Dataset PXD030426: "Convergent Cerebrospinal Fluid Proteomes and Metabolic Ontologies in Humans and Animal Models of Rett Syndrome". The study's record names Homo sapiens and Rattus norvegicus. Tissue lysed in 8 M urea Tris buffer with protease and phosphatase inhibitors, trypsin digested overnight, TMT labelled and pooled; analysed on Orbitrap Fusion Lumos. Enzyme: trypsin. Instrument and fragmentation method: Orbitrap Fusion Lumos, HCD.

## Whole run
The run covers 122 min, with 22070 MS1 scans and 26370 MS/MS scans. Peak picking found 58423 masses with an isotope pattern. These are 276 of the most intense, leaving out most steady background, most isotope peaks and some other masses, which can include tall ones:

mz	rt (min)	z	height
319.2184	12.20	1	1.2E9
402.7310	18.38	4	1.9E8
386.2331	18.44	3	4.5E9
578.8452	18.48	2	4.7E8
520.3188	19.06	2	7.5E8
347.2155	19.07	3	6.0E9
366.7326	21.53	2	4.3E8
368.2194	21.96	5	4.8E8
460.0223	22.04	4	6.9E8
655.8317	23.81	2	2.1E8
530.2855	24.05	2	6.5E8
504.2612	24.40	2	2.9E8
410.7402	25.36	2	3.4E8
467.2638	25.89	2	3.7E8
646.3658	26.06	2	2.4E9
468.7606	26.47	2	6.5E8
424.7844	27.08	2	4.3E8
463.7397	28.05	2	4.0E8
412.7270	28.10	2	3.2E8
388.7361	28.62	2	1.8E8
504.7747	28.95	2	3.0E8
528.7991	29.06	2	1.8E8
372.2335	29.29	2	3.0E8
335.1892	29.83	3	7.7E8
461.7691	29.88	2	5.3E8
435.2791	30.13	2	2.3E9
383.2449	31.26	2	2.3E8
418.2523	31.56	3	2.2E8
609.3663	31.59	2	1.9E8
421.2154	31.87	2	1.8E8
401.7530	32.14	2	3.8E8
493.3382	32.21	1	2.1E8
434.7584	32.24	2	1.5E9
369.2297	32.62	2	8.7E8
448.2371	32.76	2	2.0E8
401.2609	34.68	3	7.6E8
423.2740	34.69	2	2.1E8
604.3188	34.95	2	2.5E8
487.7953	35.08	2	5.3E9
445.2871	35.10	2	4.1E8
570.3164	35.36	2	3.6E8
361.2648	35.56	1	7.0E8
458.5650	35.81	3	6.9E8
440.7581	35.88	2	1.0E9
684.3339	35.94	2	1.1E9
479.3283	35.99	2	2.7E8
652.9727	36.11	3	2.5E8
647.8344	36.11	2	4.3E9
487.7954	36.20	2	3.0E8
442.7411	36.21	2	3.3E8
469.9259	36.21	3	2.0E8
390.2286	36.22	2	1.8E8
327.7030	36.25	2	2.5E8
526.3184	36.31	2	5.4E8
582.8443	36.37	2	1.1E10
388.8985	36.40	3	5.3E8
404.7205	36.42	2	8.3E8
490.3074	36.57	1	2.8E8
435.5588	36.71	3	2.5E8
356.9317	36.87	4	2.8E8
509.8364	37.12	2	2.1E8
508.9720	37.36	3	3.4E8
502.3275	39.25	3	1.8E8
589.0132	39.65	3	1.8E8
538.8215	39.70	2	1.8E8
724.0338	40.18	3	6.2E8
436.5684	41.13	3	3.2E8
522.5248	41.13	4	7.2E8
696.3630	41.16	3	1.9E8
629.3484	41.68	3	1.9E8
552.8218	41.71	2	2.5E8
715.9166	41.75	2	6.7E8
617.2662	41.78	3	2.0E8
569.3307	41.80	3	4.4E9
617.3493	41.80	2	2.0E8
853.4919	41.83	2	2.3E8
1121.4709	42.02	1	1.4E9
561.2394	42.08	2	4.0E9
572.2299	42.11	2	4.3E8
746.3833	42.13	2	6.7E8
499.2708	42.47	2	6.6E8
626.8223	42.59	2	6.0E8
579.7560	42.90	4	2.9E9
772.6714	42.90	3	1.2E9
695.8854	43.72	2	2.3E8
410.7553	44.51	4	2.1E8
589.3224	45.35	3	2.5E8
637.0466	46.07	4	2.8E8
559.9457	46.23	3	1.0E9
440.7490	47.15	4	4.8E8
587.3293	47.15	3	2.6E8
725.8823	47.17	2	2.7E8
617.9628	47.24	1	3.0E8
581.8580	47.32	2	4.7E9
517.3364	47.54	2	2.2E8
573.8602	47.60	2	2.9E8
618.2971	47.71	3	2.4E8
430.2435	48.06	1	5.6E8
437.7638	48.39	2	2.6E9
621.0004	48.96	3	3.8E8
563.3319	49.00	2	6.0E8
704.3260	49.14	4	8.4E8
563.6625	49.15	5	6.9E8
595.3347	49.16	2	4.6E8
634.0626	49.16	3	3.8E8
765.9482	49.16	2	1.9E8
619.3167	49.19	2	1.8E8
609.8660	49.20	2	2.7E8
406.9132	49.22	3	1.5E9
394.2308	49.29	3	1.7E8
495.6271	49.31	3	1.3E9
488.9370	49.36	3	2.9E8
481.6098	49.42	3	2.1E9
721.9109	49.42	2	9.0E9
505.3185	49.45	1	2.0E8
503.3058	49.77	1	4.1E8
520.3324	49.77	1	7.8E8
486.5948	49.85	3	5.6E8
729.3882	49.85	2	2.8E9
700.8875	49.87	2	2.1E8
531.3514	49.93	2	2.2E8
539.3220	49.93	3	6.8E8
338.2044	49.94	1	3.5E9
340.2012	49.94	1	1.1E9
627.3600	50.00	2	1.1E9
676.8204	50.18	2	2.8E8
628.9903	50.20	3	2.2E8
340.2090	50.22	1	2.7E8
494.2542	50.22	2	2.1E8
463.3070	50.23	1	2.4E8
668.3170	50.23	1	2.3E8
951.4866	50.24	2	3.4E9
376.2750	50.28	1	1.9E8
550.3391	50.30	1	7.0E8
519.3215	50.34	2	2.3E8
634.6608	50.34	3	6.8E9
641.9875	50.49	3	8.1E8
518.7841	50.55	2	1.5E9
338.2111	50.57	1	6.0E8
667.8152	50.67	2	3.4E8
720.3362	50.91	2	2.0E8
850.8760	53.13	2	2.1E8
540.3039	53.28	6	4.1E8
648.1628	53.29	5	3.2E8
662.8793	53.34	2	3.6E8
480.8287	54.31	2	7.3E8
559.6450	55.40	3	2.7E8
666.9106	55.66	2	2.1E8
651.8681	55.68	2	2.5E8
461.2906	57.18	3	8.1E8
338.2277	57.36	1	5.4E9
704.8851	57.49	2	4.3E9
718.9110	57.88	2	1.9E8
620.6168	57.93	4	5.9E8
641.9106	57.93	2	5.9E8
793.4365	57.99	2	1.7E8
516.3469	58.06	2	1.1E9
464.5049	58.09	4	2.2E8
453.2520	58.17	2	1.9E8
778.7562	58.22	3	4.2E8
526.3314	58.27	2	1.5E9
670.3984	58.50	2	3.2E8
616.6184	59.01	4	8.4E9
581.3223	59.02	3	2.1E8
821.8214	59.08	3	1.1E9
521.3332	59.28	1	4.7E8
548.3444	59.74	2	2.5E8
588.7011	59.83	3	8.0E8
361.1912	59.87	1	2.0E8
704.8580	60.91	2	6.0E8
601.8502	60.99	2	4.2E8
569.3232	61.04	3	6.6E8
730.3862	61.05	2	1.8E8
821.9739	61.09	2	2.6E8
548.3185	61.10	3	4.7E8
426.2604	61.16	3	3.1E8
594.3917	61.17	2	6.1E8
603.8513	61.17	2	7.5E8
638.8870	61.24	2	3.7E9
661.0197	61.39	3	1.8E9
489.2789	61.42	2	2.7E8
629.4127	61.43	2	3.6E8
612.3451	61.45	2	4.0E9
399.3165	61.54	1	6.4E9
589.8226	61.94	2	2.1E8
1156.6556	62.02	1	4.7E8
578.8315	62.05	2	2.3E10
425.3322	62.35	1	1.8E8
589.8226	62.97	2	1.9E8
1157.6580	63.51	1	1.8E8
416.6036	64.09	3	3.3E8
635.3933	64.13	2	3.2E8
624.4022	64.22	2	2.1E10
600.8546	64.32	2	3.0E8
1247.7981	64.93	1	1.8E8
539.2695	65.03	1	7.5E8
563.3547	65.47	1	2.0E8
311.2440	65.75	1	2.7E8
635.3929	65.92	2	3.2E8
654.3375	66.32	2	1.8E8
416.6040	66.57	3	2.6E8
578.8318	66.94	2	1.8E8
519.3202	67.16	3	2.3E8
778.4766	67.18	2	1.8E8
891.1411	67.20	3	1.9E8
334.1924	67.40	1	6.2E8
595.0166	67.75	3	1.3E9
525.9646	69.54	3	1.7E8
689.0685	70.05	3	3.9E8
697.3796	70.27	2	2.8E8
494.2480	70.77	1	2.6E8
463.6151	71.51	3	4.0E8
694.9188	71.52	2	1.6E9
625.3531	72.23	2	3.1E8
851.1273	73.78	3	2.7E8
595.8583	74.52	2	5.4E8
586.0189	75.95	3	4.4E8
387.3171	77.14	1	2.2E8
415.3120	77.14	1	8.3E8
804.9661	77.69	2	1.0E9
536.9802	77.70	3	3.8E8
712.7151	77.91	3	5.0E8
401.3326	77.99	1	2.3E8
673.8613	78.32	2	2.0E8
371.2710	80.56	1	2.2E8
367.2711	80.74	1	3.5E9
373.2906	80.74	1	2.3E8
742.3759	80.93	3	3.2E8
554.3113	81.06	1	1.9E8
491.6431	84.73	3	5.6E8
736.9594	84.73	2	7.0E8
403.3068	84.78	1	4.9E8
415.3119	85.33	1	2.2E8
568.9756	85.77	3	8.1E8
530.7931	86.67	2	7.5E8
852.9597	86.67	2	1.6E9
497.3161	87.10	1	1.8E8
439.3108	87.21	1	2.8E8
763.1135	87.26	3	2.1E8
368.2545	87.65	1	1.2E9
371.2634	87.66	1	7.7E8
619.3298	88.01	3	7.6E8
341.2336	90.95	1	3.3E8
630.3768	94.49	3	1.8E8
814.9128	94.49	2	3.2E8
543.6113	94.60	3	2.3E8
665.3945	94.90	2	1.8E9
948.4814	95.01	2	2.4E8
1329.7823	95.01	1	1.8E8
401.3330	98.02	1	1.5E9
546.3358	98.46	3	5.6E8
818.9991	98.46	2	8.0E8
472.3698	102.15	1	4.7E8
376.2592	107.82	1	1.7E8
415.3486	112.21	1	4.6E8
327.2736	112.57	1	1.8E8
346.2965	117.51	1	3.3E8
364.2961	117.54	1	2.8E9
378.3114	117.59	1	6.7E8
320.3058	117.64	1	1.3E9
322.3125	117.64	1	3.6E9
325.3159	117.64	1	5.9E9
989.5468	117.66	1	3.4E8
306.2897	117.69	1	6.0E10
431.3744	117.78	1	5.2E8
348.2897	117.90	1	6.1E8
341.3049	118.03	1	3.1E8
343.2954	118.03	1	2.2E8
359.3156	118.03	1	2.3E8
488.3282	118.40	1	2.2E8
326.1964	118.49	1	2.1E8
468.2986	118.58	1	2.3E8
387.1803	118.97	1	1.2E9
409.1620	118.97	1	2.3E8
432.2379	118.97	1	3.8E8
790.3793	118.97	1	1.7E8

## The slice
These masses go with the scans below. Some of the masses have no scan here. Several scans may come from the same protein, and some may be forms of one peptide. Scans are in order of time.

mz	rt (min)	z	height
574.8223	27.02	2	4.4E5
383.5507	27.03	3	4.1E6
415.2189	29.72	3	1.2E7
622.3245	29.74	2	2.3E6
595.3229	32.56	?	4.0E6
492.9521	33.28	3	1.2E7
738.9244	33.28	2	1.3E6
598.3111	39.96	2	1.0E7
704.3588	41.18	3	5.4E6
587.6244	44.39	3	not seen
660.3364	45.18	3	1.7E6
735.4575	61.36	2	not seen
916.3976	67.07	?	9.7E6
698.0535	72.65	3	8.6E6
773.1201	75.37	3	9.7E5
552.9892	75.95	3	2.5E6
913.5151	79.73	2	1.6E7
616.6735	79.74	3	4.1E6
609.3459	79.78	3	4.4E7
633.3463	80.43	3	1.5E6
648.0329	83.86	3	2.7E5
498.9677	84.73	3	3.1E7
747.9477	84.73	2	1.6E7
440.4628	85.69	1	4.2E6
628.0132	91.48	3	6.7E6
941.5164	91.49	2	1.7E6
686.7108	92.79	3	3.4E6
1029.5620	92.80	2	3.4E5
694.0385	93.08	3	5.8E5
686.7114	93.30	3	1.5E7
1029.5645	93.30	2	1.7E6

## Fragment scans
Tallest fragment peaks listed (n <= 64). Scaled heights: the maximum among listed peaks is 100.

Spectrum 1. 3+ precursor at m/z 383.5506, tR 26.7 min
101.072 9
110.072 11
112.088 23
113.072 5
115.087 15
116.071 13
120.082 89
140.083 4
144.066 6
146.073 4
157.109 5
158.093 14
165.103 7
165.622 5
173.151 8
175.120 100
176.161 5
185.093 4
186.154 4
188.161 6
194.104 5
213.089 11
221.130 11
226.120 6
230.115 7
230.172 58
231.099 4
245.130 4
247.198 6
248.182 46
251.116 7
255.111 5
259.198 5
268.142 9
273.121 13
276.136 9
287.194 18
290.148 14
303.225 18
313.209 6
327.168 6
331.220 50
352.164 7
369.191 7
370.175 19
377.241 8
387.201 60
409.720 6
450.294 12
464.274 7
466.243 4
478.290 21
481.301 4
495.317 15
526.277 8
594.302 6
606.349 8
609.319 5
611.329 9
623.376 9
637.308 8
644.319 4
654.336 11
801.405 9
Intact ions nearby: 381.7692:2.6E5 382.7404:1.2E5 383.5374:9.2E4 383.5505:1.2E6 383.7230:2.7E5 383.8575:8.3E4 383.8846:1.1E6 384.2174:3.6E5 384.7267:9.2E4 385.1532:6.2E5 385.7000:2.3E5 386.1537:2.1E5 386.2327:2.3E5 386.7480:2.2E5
What it could be: {"(tmt)-TFQRPDR": 0.99}
Source protein: Intercellular adhesion molecule 5 (ICAM5, Q9UMF0, Homo sapiens)
Annotated peaks: {"y1": 175.120, "immonium F": 120.082, "y3": 387.201, "whole tag": 230.172, "b1": 331.220, "immonium R-NH3": 112.088, "b2": 478.290, "y3-NH3": 370.175, "a1": 303.225, "y1-NH3": 158.093, "y2": 290.148, "y2-NH3": 273.121, "a2": 450.294, "internal-PD": 213.089, "y5-NH3": 654.336, "immonium Q": 101.072, "y6-NH3": 801.405, "internal-FQ": 276.136, "y4-NH3": 526.277, "b3": 606.349, "y3-H2O": 369.191, "y6²⁺": 409.720, "y3²⁺": 194.104, "y1-H2O": 157.109, "internal-PD-CO": 185.093}

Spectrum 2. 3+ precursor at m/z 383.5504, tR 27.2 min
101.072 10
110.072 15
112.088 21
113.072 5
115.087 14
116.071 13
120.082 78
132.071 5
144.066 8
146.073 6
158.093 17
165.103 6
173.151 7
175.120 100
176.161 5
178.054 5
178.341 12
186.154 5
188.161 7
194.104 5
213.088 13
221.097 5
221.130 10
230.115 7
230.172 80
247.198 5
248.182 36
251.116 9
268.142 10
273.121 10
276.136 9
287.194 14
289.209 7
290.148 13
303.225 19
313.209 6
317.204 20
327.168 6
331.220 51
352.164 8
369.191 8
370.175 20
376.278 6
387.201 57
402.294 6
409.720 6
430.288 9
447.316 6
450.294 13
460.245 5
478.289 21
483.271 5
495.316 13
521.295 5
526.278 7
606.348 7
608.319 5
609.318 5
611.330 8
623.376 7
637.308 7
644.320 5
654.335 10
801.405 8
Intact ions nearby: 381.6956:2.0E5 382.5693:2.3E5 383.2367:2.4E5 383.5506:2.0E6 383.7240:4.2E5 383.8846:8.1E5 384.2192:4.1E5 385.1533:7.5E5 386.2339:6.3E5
Same precursor as scan 1 and at about the same time. Recurring here: that scan's b1, b2, b3, y1, y2, y3, y3²⁺ and y6²⁺.
What it could be: {"(tmt)-TFQRPDR": 0.99}
Source protein: Intercellular adhesion molecule 5 (ICAM5, Q9UMF0, Homo sapiens)
Annotated peaks: {"y1": 175.120, "whole tag": 230.172, "immonium F": 120.082, "y3": 387.201, "b1": 331.220, "immonium R-NH3": 112.088, "b2": 478.289, "y3-NH3": 370.175, "a1": 303.225, "y1-NH3": 158.093, "y2": 290.148, "internal-PD": 213.088, "a2": 450.294, "y5-NH3": 654.335, "y2-NH3": 273.121, "immonium Q": 101.072, "internal-FQ": 276.136, "y3-H2O": 369.191, "y6-NH3": 801.405, "y4-NH3": 526.278, "b3": 606.348, "y6²⁺": 409.720, "y3²⁺": 194.104}

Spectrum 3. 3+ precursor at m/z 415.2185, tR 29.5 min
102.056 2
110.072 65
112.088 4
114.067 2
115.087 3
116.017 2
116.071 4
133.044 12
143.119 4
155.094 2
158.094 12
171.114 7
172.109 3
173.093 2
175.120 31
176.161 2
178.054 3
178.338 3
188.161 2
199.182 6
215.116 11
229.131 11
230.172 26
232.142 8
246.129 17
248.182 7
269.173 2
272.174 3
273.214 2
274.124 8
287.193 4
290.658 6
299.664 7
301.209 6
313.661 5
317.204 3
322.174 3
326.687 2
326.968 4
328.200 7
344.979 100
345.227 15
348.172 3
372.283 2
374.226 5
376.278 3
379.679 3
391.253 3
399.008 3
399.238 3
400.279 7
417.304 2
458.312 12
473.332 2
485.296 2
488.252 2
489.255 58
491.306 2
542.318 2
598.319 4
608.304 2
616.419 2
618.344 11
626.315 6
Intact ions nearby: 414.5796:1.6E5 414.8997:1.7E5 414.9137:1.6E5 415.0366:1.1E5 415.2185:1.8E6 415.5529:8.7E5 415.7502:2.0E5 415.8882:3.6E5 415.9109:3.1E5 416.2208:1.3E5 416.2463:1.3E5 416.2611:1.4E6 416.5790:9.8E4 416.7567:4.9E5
What it could be: {"(tmt)-SGDHC(cam)IIGR": 0.99}
Source protein: Superoxide dismutase [Cu-Zn] (SOD1, P00441, Homo sapiens)
Annotated peaks: {"immonium H": 110.072, "b3": 489.255, "y1": 175.120, "whole tag": 230.172, "internal-C(cam)I-CO": 246.129, "y3": 345.227, "immonium C(cam)": 133.044, "y4": 458.312, "y1-NH3": 158.094, "y5": 618.344, "y2-NH3": 215.116, "y2": 232.142, "internal-C(cam)I": 274.124, "y3-NH3": 328.200, "internal-IG": 171.114, "b4": 626.315, "b2": 374.226, "b4²⁺": 313.661, "internal-IG-CO": 143.119, "a4": 598.319, "immonium R-NH3": 112.088, "b1": 317.204, "b4-H2O": 608.304}

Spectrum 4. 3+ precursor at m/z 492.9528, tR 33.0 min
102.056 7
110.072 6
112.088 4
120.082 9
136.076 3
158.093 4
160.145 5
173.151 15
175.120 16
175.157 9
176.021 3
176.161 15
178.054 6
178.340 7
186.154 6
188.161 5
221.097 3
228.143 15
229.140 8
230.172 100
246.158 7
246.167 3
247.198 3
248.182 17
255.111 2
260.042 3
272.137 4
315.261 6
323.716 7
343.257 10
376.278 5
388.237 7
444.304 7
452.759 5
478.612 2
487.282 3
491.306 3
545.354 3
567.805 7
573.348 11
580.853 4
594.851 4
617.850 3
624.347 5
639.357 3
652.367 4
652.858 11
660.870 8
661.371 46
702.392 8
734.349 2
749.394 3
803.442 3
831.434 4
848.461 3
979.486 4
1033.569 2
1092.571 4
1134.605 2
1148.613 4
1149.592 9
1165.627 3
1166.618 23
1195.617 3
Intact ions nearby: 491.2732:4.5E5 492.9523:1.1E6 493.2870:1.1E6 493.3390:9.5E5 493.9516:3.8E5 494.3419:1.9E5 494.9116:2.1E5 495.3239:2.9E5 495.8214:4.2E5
What it could be: {"(tmt)-LTEEEK(tmt)NR": 0.99}
Source protein: Alpha-S2-casein (CSN1S2, P02663, Bos taurus), a common contaminant
Annotated peaks: {"whole tag": 230.172, "y1": 175.120, "b3": 573.348, "b1": 343.257, "b4": 702.392, "y3²⁺": 323.716, "b2": 444.304, "immonium E": 102.056, "y4²⁺": 388.237, "y7²⁺": 567.805, "a1": 315.261, "y5²⁺": 452.759, "b5": 831.434, "y1-NH3": 158.093, "y2-NH3": 272.137, "immonium R-NH3": 112.088, "b6²⁺": 594.851, "a3": 545.354, "p-NH3³⁺": 487.282, "a5": 803.442, "y7": 1134.605}

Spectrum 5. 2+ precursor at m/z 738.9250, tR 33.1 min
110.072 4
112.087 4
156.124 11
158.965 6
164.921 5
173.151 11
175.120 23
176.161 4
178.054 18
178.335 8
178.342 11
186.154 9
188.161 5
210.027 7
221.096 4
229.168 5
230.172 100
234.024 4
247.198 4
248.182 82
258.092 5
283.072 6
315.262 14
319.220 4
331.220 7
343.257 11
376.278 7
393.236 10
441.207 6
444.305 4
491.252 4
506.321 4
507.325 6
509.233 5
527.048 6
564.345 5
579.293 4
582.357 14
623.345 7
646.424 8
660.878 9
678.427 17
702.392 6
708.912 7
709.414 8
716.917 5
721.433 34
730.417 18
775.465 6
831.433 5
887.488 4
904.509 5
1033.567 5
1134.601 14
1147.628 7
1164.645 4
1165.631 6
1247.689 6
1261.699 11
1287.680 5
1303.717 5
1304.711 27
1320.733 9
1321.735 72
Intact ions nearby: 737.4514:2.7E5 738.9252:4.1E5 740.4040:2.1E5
The same neutral mass as scan 4, in a different charge state and at about the same time. Shared peaks include scan 4's b1, b2, b4, b5, y1 and y7.
What it could be: {"(tmt)-LTEEEK(tmt)NR": 0.99}
Source protein: Alpha-S2-casein (CSN1S2, P02663, Bos taurus), a common contaminant
Annotated peaks: {"whole tag": 230.172, "y1": 175.120, "p-NH3²⁺": 730.417, "a1": 315.262, "y7": 1134.601, "b1": 343.257, "y3": 646.424, "y4": 775.465, "b4": 702.392, "y5": 904.509, "b5": 831.433, "y5-NH3": 887.488, "immonium R-NH3": 112.087, "b2": 444.305}

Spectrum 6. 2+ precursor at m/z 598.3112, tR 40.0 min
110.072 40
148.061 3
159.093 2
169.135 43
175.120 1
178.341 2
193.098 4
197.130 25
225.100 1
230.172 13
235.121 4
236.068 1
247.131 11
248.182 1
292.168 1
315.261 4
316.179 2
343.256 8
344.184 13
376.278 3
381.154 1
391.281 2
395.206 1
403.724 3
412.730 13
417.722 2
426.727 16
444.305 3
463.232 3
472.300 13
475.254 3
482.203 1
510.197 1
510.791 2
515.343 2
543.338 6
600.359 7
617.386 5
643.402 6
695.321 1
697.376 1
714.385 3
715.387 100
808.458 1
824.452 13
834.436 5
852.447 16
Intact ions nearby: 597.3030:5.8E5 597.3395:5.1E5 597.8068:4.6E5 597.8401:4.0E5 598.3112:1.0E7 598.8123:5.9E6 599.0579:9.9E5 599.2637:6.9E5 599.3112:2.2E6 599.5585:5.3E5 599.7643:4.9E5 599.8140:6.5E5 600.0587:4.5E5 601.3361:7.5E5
What it could be: {"(tmt)-LEAGDHPVE": 0.99}
Source protein: SPARC (SPARC, P09486, Homo sapiens)
Annotated peaks: {"b5": 715.387, "internal-PV-CO": 169.135, "immonium H": 110.072, "internal-PV": 197.130, "b6": 852.447, "b6²⁺": 426.727, "y3": 344.184, "whole tag": 230.172, "b2": 472.300, "a6": 824.452, "y2": 247.131, "b1": 343.256, "b4": 600.359, "b3": 543.338, "b6-H2O": 834.436, "a1": 315.261, "internal-HP": 235.121, "b7²⁺": 475.254, "y4-H2O": 463.232, "y1": 148.061, "a2": 444.305, "b6-H2O²⁺": 417.722, "a3": 515.343, "b5-H2O": 697.376, "internal-AGDH": 381.154}

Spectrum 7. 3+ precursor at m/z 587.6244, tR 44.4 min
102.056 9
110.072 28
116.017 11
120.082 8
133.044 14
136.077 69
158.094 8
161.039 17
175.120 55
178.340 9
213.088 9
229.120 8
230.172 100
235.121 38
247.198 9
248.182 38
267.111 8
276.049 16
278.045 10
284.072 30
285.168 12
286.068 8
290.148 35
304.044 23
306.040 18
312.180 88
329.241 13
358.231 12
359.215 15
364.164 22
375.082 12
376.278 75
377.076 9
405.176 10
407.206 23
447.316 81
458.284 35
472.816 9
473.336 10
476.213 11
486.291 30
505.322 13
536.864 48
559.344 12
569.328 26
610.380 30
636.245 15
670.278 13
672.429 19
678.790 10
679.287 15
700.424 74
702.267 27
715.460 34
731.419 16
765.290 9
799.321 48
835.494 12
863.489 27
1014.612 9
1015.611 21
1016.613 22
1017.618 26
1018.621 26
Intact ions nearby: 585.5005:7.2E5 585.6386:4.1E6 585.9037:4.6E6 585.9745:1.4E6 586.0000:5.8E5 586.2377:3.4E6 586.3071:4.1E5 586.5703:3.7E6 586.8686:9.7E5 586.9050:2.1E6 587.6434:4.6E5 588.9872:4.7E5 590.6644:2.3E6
What it could be: {"(tmt)-GAQTLYVPN(deam)C(cam)DHR": 0.95}
Source protein: Insulin-like growth factor-binding protein 6 (IGFBP6, P24592, Homo sapiens)
Annotated peaks: {"whole tag": 230.172, "y2": 312.180, "b5": 700.424, "immonium Y": 136.077, "y1": 175.120, "y6": 799.321, "b3": 486.291, "immonium H": 110.072, "y5": 702.267, "b6": 863.489, "b4-H2O": 569.328, "a5": 672.429, "immonium C(cam)": 133.044, "a6": 835.494, "b2": 358.231, "y1-NH3": 158.094}

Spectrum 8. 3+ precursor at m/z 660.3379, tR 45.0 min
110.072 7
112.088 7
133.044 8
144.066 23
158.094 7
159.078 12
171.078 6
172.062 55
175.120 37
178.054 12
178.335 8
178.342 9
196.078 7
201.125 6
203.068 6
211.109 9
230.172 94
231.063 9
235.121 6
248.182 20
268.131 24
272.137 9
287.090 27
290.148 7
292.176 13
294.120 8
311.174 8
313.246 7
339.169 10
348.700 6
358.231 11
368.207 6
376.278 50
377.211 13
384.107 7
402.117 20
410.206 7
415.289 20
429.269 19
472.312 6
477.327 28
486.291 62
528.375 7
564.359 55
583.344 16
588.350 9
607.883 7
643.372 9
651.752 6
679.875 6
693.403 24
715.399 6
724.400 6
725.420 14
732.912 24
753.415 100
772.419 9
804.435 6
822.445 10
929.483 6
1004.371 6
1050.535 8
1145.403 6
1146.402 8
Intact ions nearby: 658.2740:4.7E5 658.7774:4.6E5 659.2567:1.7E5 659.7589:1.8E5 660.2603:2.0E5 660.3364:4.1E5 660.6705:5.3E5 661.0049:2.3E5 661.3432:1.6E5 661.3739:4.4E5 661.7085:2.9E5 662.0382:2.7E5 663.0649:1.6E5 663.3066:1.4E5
What it could be: {"(tmt)-ADDLGK(succ)GGNEESTK(tmt)": 0.40, "other": 0.60}
Source protein: Superoxide dismutase [Cu-Zn] (SOD1, P00441, Homo sapiens), if the peptide is right
Annotated peaks: {"whole tag": 230.172, "y3": 564.359, "y1": 376.278, "y2": 477.327, "y4": 693.403, "y5": 822.445, "y8": 1050.535, "b6": 929.483, "y5-H2O": 804.435}

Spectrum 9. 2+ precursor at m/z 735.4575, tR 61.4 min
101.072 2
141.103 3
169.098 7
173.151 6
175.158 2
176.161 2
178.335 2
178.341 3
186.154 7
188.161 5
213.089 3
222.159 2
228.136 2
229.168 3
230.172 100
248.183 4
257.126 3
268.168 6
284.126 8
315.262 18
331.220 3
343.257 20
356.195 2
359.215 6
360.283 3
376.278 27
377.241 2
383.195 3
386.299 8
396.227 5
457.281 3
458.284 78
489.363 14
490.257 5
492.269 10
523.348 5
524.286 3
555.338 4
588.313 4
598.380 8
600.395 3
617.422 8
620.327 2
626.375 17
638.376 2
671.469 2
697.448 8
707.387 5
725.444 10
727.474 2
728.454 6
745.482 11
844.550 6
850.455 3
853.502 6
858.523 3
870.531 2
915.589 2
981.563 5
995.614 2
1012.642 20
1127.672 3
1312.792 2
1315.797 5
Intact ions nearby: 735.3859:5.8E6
What it could be: {"(tmt)-LDPAVQQLK(tmt)": 0.99}
Source protein: Keratin, type II cytoskeletal 80 (KRT80, Q6KB66, Homo sapiens) (or a close relative)
Annotated peaks: {"whole tag": 230.172, "b2": 458.284, "y1": 376.278, "b1": 343.257, "y7": 1012.642, "a1": 315.262, "b4": 626.375, "y2": 489.363, "y4": 745.482, "b5": 725.444, "y3": 617.422, "a4": 598.380, "internal-DPA": 284.126, "a5": 697.448, "internal-PA": 169.098, "b6": 853.502, "internal-PAV": 268.168, "y4-NH3": 728.454, "y5": 844.550, "b7": 981.563, "internal-PAVQ": 396.227, "b3": 555.338, "y3-NH3": 600.395, "internal-PAVQQ": 524.286, "internal-QQ": 257.126, "internal-DPAV": 383.195, "internal-DP": 213.089, "y8": 1127.672, "internal-PA-CO": 141.103, "internal-VQ": 228.136, "y6": 915.589, "internal-VQQ": 356.195, "y7-NH3": 995.614, "immonium Q": 101.072, "y4-H2O": 727.474}

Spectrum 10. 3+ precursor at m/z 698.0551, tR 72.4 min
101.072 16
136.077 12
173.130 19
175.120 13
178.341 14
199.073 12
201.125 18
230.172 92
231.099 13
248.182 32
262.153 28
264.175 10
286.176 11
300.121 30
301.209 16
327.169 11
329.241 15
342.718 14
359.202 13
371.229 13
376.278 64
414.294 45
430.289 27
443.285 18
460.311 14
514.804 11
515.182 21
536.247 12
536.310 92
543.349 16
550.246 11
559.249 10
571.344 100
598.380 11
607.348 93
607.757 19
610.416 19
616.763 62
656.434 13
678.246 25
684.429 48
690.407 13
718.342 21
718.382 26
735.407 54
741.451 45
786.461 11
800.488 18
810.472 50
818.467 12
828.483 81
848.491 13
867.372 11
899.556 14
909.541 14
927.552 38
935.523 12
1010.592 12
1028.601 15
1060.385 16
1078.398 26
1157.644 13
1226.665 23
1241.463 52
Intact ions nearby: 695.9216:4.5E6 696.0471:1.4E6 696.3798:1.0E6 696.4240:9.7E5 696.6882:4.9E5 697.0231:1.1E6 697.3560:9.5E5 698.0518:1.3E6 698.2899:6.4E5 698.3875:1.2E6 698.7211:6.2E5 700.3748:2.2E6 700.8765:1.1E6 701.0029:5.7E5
What it could be: {"(tmt)-VNQIGSVTESIQAC(cam)K(tmt)": 0.50, "(tmt)-VNQIGSVTESLQAC(cam)K(tmt)": 0.50}
Source protein: Beta-enolase (ENO3, P13929, Homo sapiens) (or a close relative)
Annotated peaks (first sequence): {"b3": 571.344, "y3": 607.348, "whole tag": 230.172, "y2": 536.310, "b6": 828.483, "y1": 376.278, "y4": 735.407, "b6-H2O": 810.472, "b4": 684.429, "b5": 741.451, "b7": 927.552, "y4-NH3": 718.382, "b10-H2O": 1226.665, "internal-VT-CO": 173.130, "internal-VT": 201.125, "b2": 443.285, "a6": 800.488, "a3": 543.349, "immonium Q": 101.072, "b8": 1028.601, "b1": 329.241, "a7": 899.556, "b7-H2O": 909.541, "y5": 848.491, "internal-TE": 231.099, "a4": 656.434, "b9": 1157.644, "y6": 935.523, "b8-H2O": 1010.592}

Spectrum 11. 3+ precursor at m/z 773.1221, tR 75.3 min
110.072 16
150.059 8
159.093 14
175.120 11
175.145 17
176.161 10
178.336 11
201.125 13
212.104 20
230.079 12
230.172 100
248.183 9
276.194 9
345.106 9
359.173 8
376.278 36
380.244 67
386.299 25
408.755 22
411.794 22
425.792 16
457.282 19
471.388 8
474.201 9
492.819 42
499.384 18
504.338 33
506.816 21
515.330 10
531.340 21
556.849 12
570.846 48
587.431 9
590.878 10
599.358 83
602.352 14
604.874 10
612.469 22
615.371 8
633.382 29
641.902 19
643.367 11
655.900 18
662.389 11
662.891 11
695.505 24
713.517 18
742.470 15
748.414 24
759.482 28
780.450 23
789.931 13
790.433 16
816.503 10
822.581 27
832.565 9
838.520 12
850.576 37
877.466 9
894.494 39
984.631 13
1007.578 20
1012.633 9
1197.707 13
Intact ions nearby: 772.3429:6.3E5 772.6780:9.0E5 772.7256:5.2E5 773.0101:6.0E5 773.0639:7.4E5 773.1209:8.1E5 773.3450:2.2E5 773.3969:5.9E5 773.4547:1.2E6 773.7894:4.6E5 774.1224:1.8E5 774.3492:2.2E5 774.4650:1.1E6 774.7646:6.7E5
What it could be: {"(tmt)-K(tmt)GDGPVQGIINFEQK(tmt)": 0.99}
Source protein: Superoxide dismutase [Cu-Zn] (SOD1, P00441, Homo sapiens)
Annotated peaks: {"whole tag": 230.172, "b8²⁺": 599.358, "b3²⁺": 380.244, "b7²⁺": 570.846, "y5": 894.494, "y1": 376.278, "y2": 504.338, "y3": 633.382, "b3": 759.482, "y4": 780.450, "b4²⁺": 408.755, "b6²⁺": 506.816, "y6": 1007.578, "b5²⁺": 457.282, "b9²⁺": 655.900, "b8": 1197.707, "a6": 984.631, "internal-GDG": 230.079, "b4": 816.503, "b1": 587.431, "y5-NH3": 877.466, "b6": 1012.633, "y3-H2O": 615.371}

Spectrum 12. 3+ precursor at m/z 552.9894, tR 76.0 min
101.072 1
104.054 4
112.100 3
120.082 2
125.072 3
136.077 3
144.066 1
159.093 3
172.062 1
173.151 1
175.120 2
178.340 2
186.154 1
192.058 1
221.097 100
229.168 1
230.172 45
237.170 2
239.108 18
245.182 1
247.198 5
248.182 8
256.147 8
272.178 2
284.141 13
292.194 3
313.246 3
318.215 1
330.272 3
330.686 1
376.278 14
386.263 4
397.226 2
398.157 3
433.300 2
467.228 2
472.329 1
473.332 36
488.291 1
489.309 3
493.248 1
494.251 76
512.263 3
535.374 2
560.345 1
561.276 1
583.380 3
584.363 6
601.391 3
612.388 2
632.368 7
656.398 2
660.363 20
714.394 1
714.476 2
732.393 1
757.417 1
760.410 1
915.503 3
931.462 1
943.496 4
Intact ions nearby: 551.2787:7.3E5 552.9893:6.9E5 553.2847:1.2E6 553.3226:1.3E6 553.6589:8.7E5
What it could be: {"(tmt)-AMK(succ)PWIQPK(tmt)": 0.90}
Source protein: Alpha-S2-casein (CSN1S2, P02663, Bos taurus), a common contaminant
Annotated peaks: {"whole tag": 230.172, "y2": 473.332, "b3": 660.363, "y1": 376.278, "a3": 632.368, "y3-NH3": 584.363, "immonium M": 104.054, "b5": 943.496, "a5": 915.503, "y3-H2O": 583.380, "immonium W": 159.093, "y3": 601.391, "y2²⁺": 237.170, "y4": 714.476, "internal-PWI": 397.226, "immonium Q": 101.072, "b3²⁺": 330.686, "b4": 757.417}

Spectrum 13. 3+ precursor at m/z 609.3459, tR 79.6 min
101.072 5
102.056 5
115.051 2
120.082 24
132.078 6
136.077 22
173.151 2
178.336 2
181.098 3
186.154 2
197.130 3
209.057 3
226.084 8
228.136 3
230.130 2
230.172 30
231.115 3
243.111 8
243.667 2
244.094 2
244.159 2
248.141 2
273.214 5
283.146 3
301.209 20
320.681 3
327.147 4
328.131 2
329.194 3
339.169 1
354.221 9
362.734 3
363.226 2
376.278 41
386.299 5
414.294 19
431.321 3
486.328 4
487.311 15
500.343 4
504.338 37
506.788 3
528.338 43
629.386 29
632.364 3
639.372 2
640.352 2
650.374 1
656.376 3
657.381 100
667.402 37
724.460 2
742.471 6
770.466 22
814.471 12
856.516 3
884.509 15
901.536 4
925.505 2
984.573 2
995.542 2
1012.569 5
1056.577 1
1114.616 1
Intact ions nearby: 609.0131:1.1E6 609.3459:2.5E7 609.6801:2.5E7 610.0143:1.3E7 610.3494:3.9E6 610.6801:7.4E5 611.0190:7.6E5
What it could be: {"(tmt)-ALNEINQFYQK(tmt)": 0.99}
Source protein: Alpha-S2-casein (CSN1S2, P02663, Bos taurus), a common contaminant
Annotated peaks: {"b4": 657.381, "b3": 528.338, "y1": 376.278, "y3": 667.402, "y2": 504.338, "whole tag": 230.172, "a4": 629.386, "immonium F": 120.082, "immonium Y": 136.077, "b5": 770.466, "b1": 301.209, "b2": 414.294, "b6": 884.509, "y2-NH3": 487.311, "y4": 814.471, "internal-NQ": 243.111, "internal-NE-H2O": 226.084, "a5": 742.471, "b7": 1012.569, "immonium Q": 101.072, "immonium E": 102.056, "a1": 273.214, "a2": 386.299, "a3": 500.343, "y2-H2O": 486.328, "internal-LN": 228.136, "a6": 856.516, "b4-NH3": 640.352, "y5-NH3": 925.505, "a7": 984.573, "b7-NH3": 995.542, "b4-H2O": 639.372, "y2-NH3²⁺": 244.159, "internal-NE": 244.094, "y6": 1056.577, "y3-NH3": 650.374}

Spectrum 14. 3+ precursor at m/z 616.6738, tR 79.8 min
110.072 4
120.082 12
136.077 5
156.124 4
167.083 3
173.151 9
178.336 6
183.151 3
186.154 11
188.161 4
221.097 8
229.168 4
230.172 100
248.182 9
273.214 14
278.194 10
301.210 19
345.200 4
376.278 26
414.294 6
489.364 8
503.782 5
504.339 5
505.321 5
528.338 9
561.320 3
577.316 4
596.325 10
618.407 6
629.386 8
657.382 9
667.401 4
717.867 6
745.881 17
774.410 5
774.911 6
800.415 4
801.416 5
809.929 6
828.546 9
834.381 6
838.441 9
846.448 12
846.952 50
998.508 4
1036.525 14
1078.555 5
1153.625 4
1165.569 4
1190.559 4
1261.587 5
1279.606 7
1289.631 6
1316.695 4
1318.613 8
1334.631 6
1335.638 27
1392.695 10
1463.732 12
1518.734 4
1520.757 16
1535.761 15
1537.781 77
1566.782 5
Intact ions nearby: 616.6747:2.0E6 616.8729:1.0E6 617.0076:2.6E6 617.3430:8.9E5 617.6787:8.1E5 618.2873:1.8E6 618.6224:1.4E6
What it could be: no peptide assigned

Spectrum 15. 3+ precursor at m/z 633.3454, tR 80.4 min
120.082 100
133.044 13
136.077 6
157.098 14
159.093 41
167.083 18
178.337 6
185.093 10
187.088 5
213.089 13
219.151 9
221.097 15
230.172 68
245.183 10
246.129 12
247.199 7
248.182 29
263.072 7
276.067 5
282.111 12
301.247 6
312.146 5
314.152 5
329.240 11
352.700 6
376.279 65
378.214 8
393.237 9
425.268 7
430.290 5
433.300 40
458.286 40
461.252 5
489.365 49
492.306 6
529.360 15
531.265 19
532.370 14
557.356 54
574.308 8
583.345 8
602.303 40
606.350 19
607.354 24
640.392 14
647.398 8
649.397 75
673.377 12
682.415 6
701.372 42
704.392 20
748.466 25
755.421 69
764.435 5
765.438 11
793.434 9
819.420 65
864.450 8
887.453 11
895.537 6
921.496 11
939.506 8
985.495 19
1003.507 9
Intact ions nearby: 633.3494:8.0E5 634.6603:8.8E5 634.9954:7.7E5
What it could be: {"(tmt)-VEVM(ox)DPSFVC(cam)LK(tmt)": 0.99}
Source protein: Prosaposin (PSAP, P07602, Homo sapiens)
Annotated peaks: {"immonium F": 120.082, "y3": 649.397, "b5-CH4SO": 755.421, "whole tag": 230.172, "y1": 376.279, "b5": 819.420, "b3": 557.356, "y2": 489.365, "b2": 458.286, "y4": 748.466, "b4": 704.392, "b7-H2O": 985.495, "internal-PS-H2O": 167.083, "a3": 529.360, "internal-PS-CO": 157.098, "b4-CH4SO": 640.392, "internal-DP": 213.089, "immonium C(cam)": 133.044, "b1": 329.240, "internal-PS": 185.093, "y2²⁺": 245.183, "b7": 1003.507, "b7-CH4SO": 939.506, "internal-M(ox)D": 263.072, "y5": 895.537, "a1": 301.247, "a2": 430.290}

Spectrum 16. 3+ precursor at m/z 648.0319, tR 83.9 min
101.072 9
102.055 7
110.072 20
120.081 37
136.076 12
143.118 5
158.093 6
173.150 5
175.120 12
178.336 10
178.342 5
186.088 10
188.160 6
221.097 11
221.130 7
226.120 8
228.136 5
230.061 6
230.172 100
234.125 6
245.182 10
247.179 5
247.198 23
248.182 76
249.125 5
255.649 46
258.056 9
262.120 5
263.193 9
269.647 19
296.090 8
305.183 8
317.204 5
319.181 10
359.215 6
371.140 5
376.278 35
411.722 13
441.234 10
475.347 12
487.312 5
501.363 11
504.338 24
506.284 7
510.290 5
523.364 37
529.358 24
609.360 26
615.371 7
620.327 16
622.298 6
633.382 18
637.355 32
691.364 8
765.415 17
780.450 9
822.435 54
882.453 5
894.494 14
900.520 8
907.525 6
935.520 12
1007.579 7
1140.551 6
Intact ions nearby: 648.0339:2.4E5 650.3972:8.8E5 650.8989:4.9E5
Against scan 11, this peptide measures about 375.27 Da lighter. Shared peaks include that scan's y1, y2, y3, y4, y5 and y6. Shifted by that mass: scan 11's b4 to 441.234 (b3 here), b6 to 637.355 (b5 here), b8 to 822.435 (b7 here).
What it could be: {"(tmt)-GD(-h2o)GPVQGIINFEQK(tmt)": 0.85, "other": 0.15}
Source protein: Superoxide dismutase [Cu-Zn] (SOD1, P00441, Homo sapiens)
Annotated peaks: {"whole tag": 230.172, "b7": 822.435, "immonium F": 120.081, "y1": 376.278, "b5": 637.355, "a5": 609.360, "y2": 504.338, "y3": 633.382, "b6": 765.415, "y5": 894.494, "b8": 935.520, "b3": 441.234, "y4": 780.450, "immonium Q": 101.072, "y6": 1007.579, "y3-H2O": 615.371, "immonium E": 102.055, "a8": 907.525, "y2-NH3": 487.312}

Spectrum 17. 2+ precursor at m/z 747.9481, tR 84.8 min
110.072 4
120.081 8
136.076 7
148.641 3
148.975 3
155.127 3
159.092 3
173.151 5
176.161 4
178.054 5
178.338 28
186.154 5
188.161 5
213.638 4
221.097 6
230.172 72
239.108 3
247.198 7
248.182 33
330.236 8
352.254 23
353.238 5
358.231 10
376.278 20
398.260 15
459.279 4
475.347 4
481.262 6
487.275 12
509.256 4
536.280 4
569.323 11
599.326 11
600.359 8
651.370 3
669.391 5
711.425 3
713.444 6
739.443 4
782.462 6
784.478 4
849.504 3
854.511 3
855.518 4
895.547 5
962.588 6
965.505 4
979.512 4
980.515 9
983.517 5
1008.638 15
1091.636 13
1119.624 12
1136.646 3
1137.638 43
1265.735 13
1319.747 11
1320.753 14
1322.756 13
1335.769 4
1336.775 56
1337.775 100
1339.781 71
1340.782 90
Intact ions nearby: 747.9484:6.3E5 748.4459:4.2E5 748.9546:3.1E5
What it could be: {"(tmt)-QEILAALEK(tmt) with a sodium ion in place of a proton (+21.982 Da) (unlocalised)": 0.40, "other": 0.60}
Source protein: Prosaposin (PSAP, P07602, Homo sapiens), if the peptide is right
Annotated peaks: {"whole tag": 230.172, "y1": 376.278, "y7": 1008.638, "a8": 1091.636, "b2": 487.275, "b8": 1119.624, "b1": 358.231, "b3": 600.359, "a1": 330.236, "b4": 713.444, "y5": 782.462, "y6": 895.547, "a2": 459.279, "b6": 855.518, "b5": 784.478, "p-NH3²⁺": 739.443, "y4": 711.425}

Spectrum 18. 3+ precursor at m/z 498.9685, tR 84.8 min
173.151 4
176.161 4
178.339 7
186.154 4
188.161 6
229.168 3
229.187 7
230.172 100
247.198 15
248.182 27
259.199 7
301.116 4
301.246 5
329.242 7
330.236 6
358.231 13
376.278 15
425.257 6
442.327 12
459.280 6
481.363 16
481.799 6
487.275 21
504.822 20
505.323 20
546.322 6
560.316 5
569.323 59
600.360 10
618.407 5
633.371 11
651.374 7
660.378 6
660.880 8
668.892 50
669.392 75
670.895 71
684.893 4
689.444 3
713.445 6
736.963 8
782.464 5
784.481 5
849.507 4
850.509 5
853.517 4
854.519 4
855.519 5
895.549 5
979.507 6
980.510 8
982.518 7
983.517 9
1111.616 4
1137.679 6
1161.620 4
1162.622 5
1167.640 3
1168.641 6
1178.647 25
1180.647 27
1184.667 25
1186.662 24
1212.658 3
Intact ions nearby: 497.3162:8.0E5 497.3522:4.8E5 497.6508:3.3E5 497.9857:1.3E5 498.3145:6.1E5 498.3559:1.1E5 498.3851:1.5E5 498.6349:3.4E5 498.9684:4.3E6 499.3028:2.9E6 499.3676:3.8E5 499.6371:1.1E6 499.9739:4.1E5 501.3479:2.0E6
What it could be: {"(tmt)-QEILAALEK(tmt) + a sodium ion in place of a proton (+21.982 Da) (site open)": 0.40, "other": 0.60}
Source protein: Prosaposin (PSAP, P07602, Homo sapiens), if the peptide is right
Annotated peaks: {"whole tag": 230.172, "b2": 487.275, "y7²⁺+i": 505.323, "y7²⁺": 504.822, "y1": 376.278, "b1": 358.231, "b3": 600.360, "y8": 1137.679, "b4": 713.445, "a1": 330.236, "a2": 459.280, "y6": 895.549, "y5": 782.464, "b5": 784.481, "b6": 855.519}

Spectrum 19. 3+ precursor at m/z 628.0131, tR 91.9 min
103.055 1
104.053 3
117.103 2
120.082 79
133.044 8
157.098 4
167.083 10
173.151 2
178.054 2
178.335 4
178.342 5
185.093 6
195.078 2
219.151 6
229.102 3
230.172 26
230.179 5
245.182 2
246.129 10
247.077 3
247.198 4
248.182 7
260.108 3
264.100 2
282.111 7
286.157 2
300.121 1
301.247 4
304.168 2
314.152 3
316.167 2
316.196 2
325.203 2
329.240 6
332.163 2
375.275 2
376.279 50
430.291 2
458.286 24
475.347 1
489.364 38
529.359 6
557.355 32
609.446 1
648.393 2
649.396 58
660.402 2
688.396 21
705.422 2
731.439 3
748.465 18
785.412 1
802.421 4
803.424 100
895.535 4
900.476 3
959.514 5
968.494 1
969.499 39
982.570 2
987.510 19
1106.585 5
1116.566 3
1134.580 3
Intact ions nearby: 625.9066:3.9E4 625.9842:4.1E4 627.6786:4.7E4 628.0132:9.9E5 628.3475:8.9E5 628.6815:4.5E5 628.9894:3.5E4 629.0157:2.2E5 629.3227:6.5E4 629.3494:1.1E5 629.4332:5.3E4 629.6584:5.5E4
Compared with scan 15, the neutral mass is about 16.00 Da lighter. The peaks in common include scan 15's b2, b3, y1, y2, y2²⁺, y3, y4 and y5. Shifted by that mass: scan 15's b4 to 688.396, b5 to 803.424, b7 to 987.510.
What it could be: {"(tmt)-VEVMDPSFVC(cam)LK(tmt)": 0.99}
Source protein: Prosaposin (PSAP, P07602, Homo sapiens)
Annotated peaks: {"b5": 803.424, "immonium F": 120.082, "y3": 649.396, "y1": 376.279, "b7-H2O": 969.499, "y2": 489.364, "b3": 557.355, "whole tag": 230.172, "b2": 458.286, "b4": 688.396, "b7": 987.510, "y4": 748.465, "internal-PS-H2O": 167.083, "immonium C(cam)": 133.044, "internal-DPS-H2O": 282.111, "b1": 329.240, "internal-PS": 185.093, "a3": 529.359, "a7": 959.514, "a8": 1106.585, "internal-PS-CO": 157.098, "y5": 895.535, "a1": 301.247, "b6": 900.476, "immonium M": 104.053, "internal-PSF-H2O": 314.152, "b8": 1134.580, "y4-NH3": 731.439, "internal-MD": 247.077, "internal-VC(cam)": 260.108, "b8-H2O": 1116.566, "a2": 430.291, "a4": 660.402, "internal-PSF": 332.163, "y2²⁺": 245.182, "y3²⁺": 325.203, "y6": 982.570, "b5-H2O": 785.412, "internal-DPS": 300.121}

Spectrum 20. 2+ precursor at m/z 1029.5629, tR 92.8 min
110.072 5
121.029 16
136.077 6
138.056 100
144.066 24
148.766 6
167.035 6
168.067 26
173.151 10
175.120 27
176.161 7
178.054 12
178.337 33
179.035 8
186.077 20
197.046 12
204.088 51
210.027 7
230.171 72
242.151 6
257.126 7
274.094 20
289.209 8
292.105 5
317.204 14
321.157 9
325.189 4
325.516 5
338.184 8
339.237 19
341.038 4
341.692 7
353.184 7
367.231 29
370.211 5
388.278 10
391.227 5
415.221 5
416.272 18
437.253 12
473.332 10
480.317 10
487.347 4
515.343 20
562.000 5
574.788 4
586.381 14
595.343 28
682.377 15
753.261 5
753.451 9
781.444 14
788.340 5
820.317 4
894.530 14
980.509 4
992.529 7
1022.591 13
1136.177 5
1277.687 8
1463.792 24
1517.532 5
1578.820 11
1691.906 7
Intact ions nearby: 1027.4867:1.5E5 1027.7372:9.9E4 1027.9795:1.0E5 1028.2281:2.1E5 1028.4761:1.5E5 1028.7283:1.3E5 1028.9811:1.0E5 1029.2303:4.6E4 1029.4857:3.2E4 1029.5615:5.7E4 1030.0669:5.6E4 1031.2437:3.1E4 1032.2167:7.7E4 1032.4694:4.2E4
What it could be: {"(tmt)-HLDSVLQQLQTEVYR": 0.99}
Source protein: Insulin-like growth factor-binding protein 6 (IGFBP6, P24592, Homo sapiens)
Annotated peaks: {"whole tag": 230.171, "b1": 367.231, "b3": 595.343, "y1": 175.120, "y12": 1463.792, "a1": 339.237, "b4": 682.377, "b5": 781.444, "b6": 894.530, "b7": 1022.591, "y3": 437.253, "y13": 1578.820, "b2": 480.317, "a5": 753.451, "y2-NH3": 321.157, "y2": 338.184, "y10": 1277.687, "y14": 1691.906, "immonium Y": 136.077, "immonium H": 110.072, "internal-LQQ": 370.211, "internal-LDSV": 415.221}

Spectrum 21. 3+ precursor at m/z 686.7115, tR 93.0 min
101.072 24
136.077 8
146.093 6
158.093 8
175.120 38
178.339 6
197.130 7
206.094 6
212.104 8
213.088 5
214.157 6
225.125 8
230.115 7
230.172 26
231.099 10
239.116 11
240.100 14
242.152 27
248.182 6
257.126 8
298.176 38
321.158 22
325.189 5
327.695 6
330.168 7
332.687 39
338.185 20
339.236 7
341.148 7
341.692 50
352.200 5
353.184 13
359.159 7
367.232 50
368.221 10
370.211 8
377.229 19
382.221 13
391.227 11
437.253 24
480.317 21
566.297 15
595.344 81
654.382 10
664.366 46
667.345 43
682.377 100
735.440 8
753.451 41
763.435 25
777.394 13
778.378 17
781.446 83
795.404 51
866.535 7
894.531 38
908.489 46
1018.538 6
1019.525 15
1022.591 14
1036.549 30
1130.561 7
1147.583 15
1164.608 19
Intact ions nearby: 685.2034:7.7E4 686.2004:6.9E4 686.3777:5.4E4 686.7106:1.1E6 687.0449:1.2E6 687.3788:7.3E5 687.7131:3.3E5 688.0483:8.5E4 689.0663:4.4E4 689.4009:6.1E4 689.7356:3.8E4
Same neutral mass as scan 20, at another charge and at about the same time. Recurring here: scan 20's b3, b4, b5, b6, b7, y1, y2 and y3.
What it could be: {"(tmt)-HLDSVLQQLQTEVYR": 0.99}
Source protein: Insulin-like growth factor-binding protein 6 (IGFBP6, P24592, Homo sapiens)
Annotated peaks: {"b4": 682.377, "b5": 781.446, "b3": 595.344, "y6": 795.404, "b4²⁺": 341.692, "b1": 367.232, "b4-H2O": 664.366, "y7": 908.489, "y5": 667.345, "a5": 753.451, "b4-H2O²⁺": 332.687, "b3²⁺": 298.176, "b6": 894.531, "y1": 175.120, "y8": 1036.549, "internal-LQ": 242.152, "whole tag": 230.172, "b5-H2O": 763.435, "immonium Q": 101.072, "y3": 437.253, "y2-NH3": 321.158, "b2": 480.317, "y2": 338.185, "y9": 1164.608, "y6-NH3": 778.378, "y4": 566.297, "y9-NH3": 1147.583, "y8-NH3": 1019.525, "b7": 1022.591, "b5-H2O²⁺": 382.221, "y6-H2O": 777.394, "b5²⁺": 391.227, "internal-TE": 231.099, "a4": 654.382, "internal-QQ": 257.126, "internal-LQQ": 370.211, "immonium Y": 136.077, "internal-QT-H2O": 212.104, "y1-NH3": 158.093, "a1": 339.236, "internal-TEV": 330.168, "a6": 866.535, "internal-QT": 230.115, "internal-QTE": 359.159, "internal-QTE-H2O": 341.148, "internal-LQ-CO": 214.157, "y8-H2O": 1018.538, "internal-TE-H2O": 213.088}

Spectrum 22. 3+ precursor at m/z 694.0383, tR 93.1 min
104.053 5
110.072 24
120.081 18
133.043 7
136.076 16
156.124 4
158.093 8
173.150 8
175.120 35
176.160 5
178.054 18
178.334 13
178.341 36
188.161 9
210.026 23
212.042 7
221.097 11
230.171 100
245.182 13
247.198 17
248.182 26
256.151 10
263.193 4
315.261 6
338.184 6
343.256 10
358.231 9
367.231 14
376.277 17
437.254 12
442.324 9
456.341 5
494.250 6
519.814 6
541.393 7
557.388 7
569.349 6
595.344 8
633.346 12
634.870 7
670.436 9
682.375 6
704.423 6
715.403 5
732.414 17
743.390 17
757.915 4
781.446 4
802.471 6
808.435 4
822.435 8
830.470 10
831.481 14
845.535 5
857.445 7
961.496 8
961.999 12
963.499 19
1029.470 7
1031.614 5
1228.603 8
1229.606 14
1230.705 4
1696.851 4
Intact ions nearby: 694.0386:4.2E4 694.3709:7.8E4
Compared with scan 21, the neutral mass is about 21.98 Da heavier. Shared peaks include scan 21's b1, b3, b4, b5, y1, y2 and y3.
What it could be: {"(tmt)-HLDSVLQQLQTEVYR + a sodium ion in place of a proton (+21.982 Da) (site open)": 0.90}
Source protein: Insulin-like growth factor-binding protein 6 (IGFBP6, P24592, Homo sapiens)
Annotated peaks: {"whole tag": 230.171, "y1": 175.120, "immonium H": 110.072, "y12²⁺": 743.390, "immonium Y": 136.076, "b1": 367.231, "y3": 437.254, "b3": 595.344, "b12²⁺": 822.435, "y1-NH3": 158.093, "y14²⁺": 857.445, "b4": 682.375, "y2": 338.184, "b5": 781.446, "y14-NH3": 1696.851}

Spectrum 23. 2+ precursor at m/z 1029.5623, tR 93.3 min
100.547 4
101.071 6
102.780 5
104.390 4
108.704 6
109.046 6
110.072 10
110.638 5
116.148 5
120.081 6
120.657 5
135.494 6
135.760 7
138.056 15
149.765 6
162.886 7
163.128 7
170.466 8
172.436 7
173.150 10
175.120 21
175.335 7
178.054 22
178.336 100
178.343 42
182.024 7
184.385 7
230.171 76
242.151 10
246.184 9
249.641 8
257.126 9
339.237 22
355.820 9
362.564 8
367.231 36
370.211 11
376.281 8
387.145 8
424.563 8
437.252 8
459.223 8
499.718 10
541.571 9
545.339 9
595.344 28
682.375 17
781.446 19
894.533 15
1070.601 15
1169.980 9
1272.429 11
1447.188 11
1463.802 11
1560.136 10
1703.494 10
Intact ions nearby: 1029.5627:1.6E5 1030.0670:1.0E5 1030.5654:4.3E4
Same precursor as scan 20 and at about the same time. Shared peaks include that scan's b1, b3, b4, b5, b6, y1, y3 and y12.
What it could be: {"(tmt)-HLDSVLQQLQTEVYR": 0.99}
Source protein: Insulin-like growth factor-binding protein 6 (IGFBP6, P24592, Homo sapiens)
Annotated peaks: {"whole tag": 230.171, "b1": 367.231, "b3": 595.344, "a1": 339.237, "y1": 175.120, "b5": 781.446, "b4": 682.375, "b6": 894.533, "y12": 1463.802, "internal-LQQ": 370.211, "immonium H": 110.072, "y3": 437.252, "immonium Q": 101.071}

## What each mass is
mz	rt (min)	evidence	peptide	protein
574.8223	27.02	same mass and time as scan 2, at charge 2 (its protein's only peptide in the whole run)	(tmt)-TFQRPDR	ICAM5 (rests on one peptide)
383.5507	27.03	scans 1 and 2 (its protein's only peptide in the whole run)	(tmt)-TFQRPDR	ICAM5 (rests on one peptide)
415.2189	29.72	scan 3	(tmt)-SGDHC(cam)IIGR	SOD1
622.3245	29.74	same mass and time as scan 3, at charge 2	(tmt)-SGDHC(cam)IIGR	SOD1
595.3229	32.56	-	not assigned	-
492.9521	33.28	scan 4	(tmt)-LTEEEK(tmt)NR	CSN1S2 of Bos taurus, a contaminant
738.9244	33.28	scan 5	(tmt)-LTEEEK(tmt)NR	CSN1S2 of Bos taurus, a contaminant
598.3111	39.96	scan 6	(tmt)-LEAGDHPVE	SPARC
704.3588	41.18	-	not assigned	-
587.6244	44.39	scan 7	(tmt)-GAQTLYVPN(deam)C(cam)DHR	IGFBP6
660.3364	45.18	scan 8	(tmt)-ADDLGK(succ)GGNEESTK(tmt) (only a guess)	SOD1, if the peptide is right
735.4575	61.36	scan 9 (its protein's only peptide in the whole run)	(tmt)-LDPAVQQLK(tmt)	KRT80 (or a close relative) (rests on one peptide)
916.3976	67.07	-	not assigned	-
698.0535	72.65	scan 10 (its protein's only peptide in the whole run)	(tmt)-VNQIGSVTESIQAC(cam)K(tmt) (I or L uncertain)	ENO3 (or a close relative) (rests on one peptide)
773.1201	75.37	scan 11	(tmt)-K(tmt)GDGPVQGIINFEQK(tmt)	SOD1
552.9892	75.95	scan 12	(tmt)-AMK(succ)PWIQPK(tmt)	CSN1S2 of Bos taurus, a contaminant
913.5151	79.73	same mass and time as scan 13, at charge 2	(tmt)-ALNEINQFYQK(tmt)	CSN1S2 of Bos taurus, a contaminant
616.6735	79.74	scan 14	not assigned	-
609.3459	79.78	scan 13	(tmt)-ALNEINQFYQK(tmt)	CSN1S2 of Bos taurus, a contaminant
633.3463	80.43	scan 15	(tmt)-VEVM(ox)DPSFVC(cam)LK(tmt)	PSAP
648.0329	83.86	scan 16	(tmt)-GD(-h2o)GPVQGIINFEQK(tmt)	SOD1
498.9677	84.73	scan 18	(tmt)-QEILAALEK(tmt), carrying a sodium ion in place of a proton (+21.982 Da) at an undetermined site (only a guess)	PSAP, if the peptide is right
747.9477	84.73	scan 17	(tmt)-QEILAALEK(tmt) plus a sodium ion in place of a proton (+21.982 Da), site not determined (only a guess)	PSAP, if the peptide is right
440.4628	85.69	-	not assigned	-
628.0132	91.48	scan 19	(tmt)-VEVMDPSFVC(cam)LK(tmt)	PSAP
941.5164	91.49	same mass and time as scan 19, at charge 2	(tmt)-VEVMDPSFVC(cam)LK(tmt)	PSAP
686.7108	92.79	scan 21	(tmt)-HLDSVLQQLQTEVYR	IGFBP6
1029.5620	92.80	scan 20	(tmt)-HLDSVLQQLQTEVYR	IGFBP6
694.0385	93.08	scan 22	(tmt)-HLDSVLQQLQTEVYR with a sodium ion in place of a proton (+21.982 Da); the site is not settled	IGFBP6
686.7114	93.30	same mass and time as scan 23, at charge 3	(tmt)-HLDSVLQQLQTEVYR	IGFBP6
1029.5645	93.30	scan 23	(tmt)-HLDSVLQQLQTEVYR	IGFBP6

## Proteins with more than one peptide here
- Scans 3, 11 and 16: 3 peptides of Superoxide dismutase [Cu-Zn] (SOD1, P00441, Homo sapiens). These scans cover residues 10-24 and 108-116 of its 154 residues. Scan 8 may belong here too.
- Scans 4, 5, 12 and 13: 3 peptides of Alpha-S2-casein (CSN1S2, P02663, Bos taurus), a common contaminant. These scans cover residues 96-106, 168-175 and 204-212 of its 222 residues.
- Scans 7, 20, 21, 22 and 23: 2 peptides of Insulin-like growth factor-binding protein 6 (IGFBP6, P24592, Homo sapiens). These scans cover residues 166-193 of its 240 residues.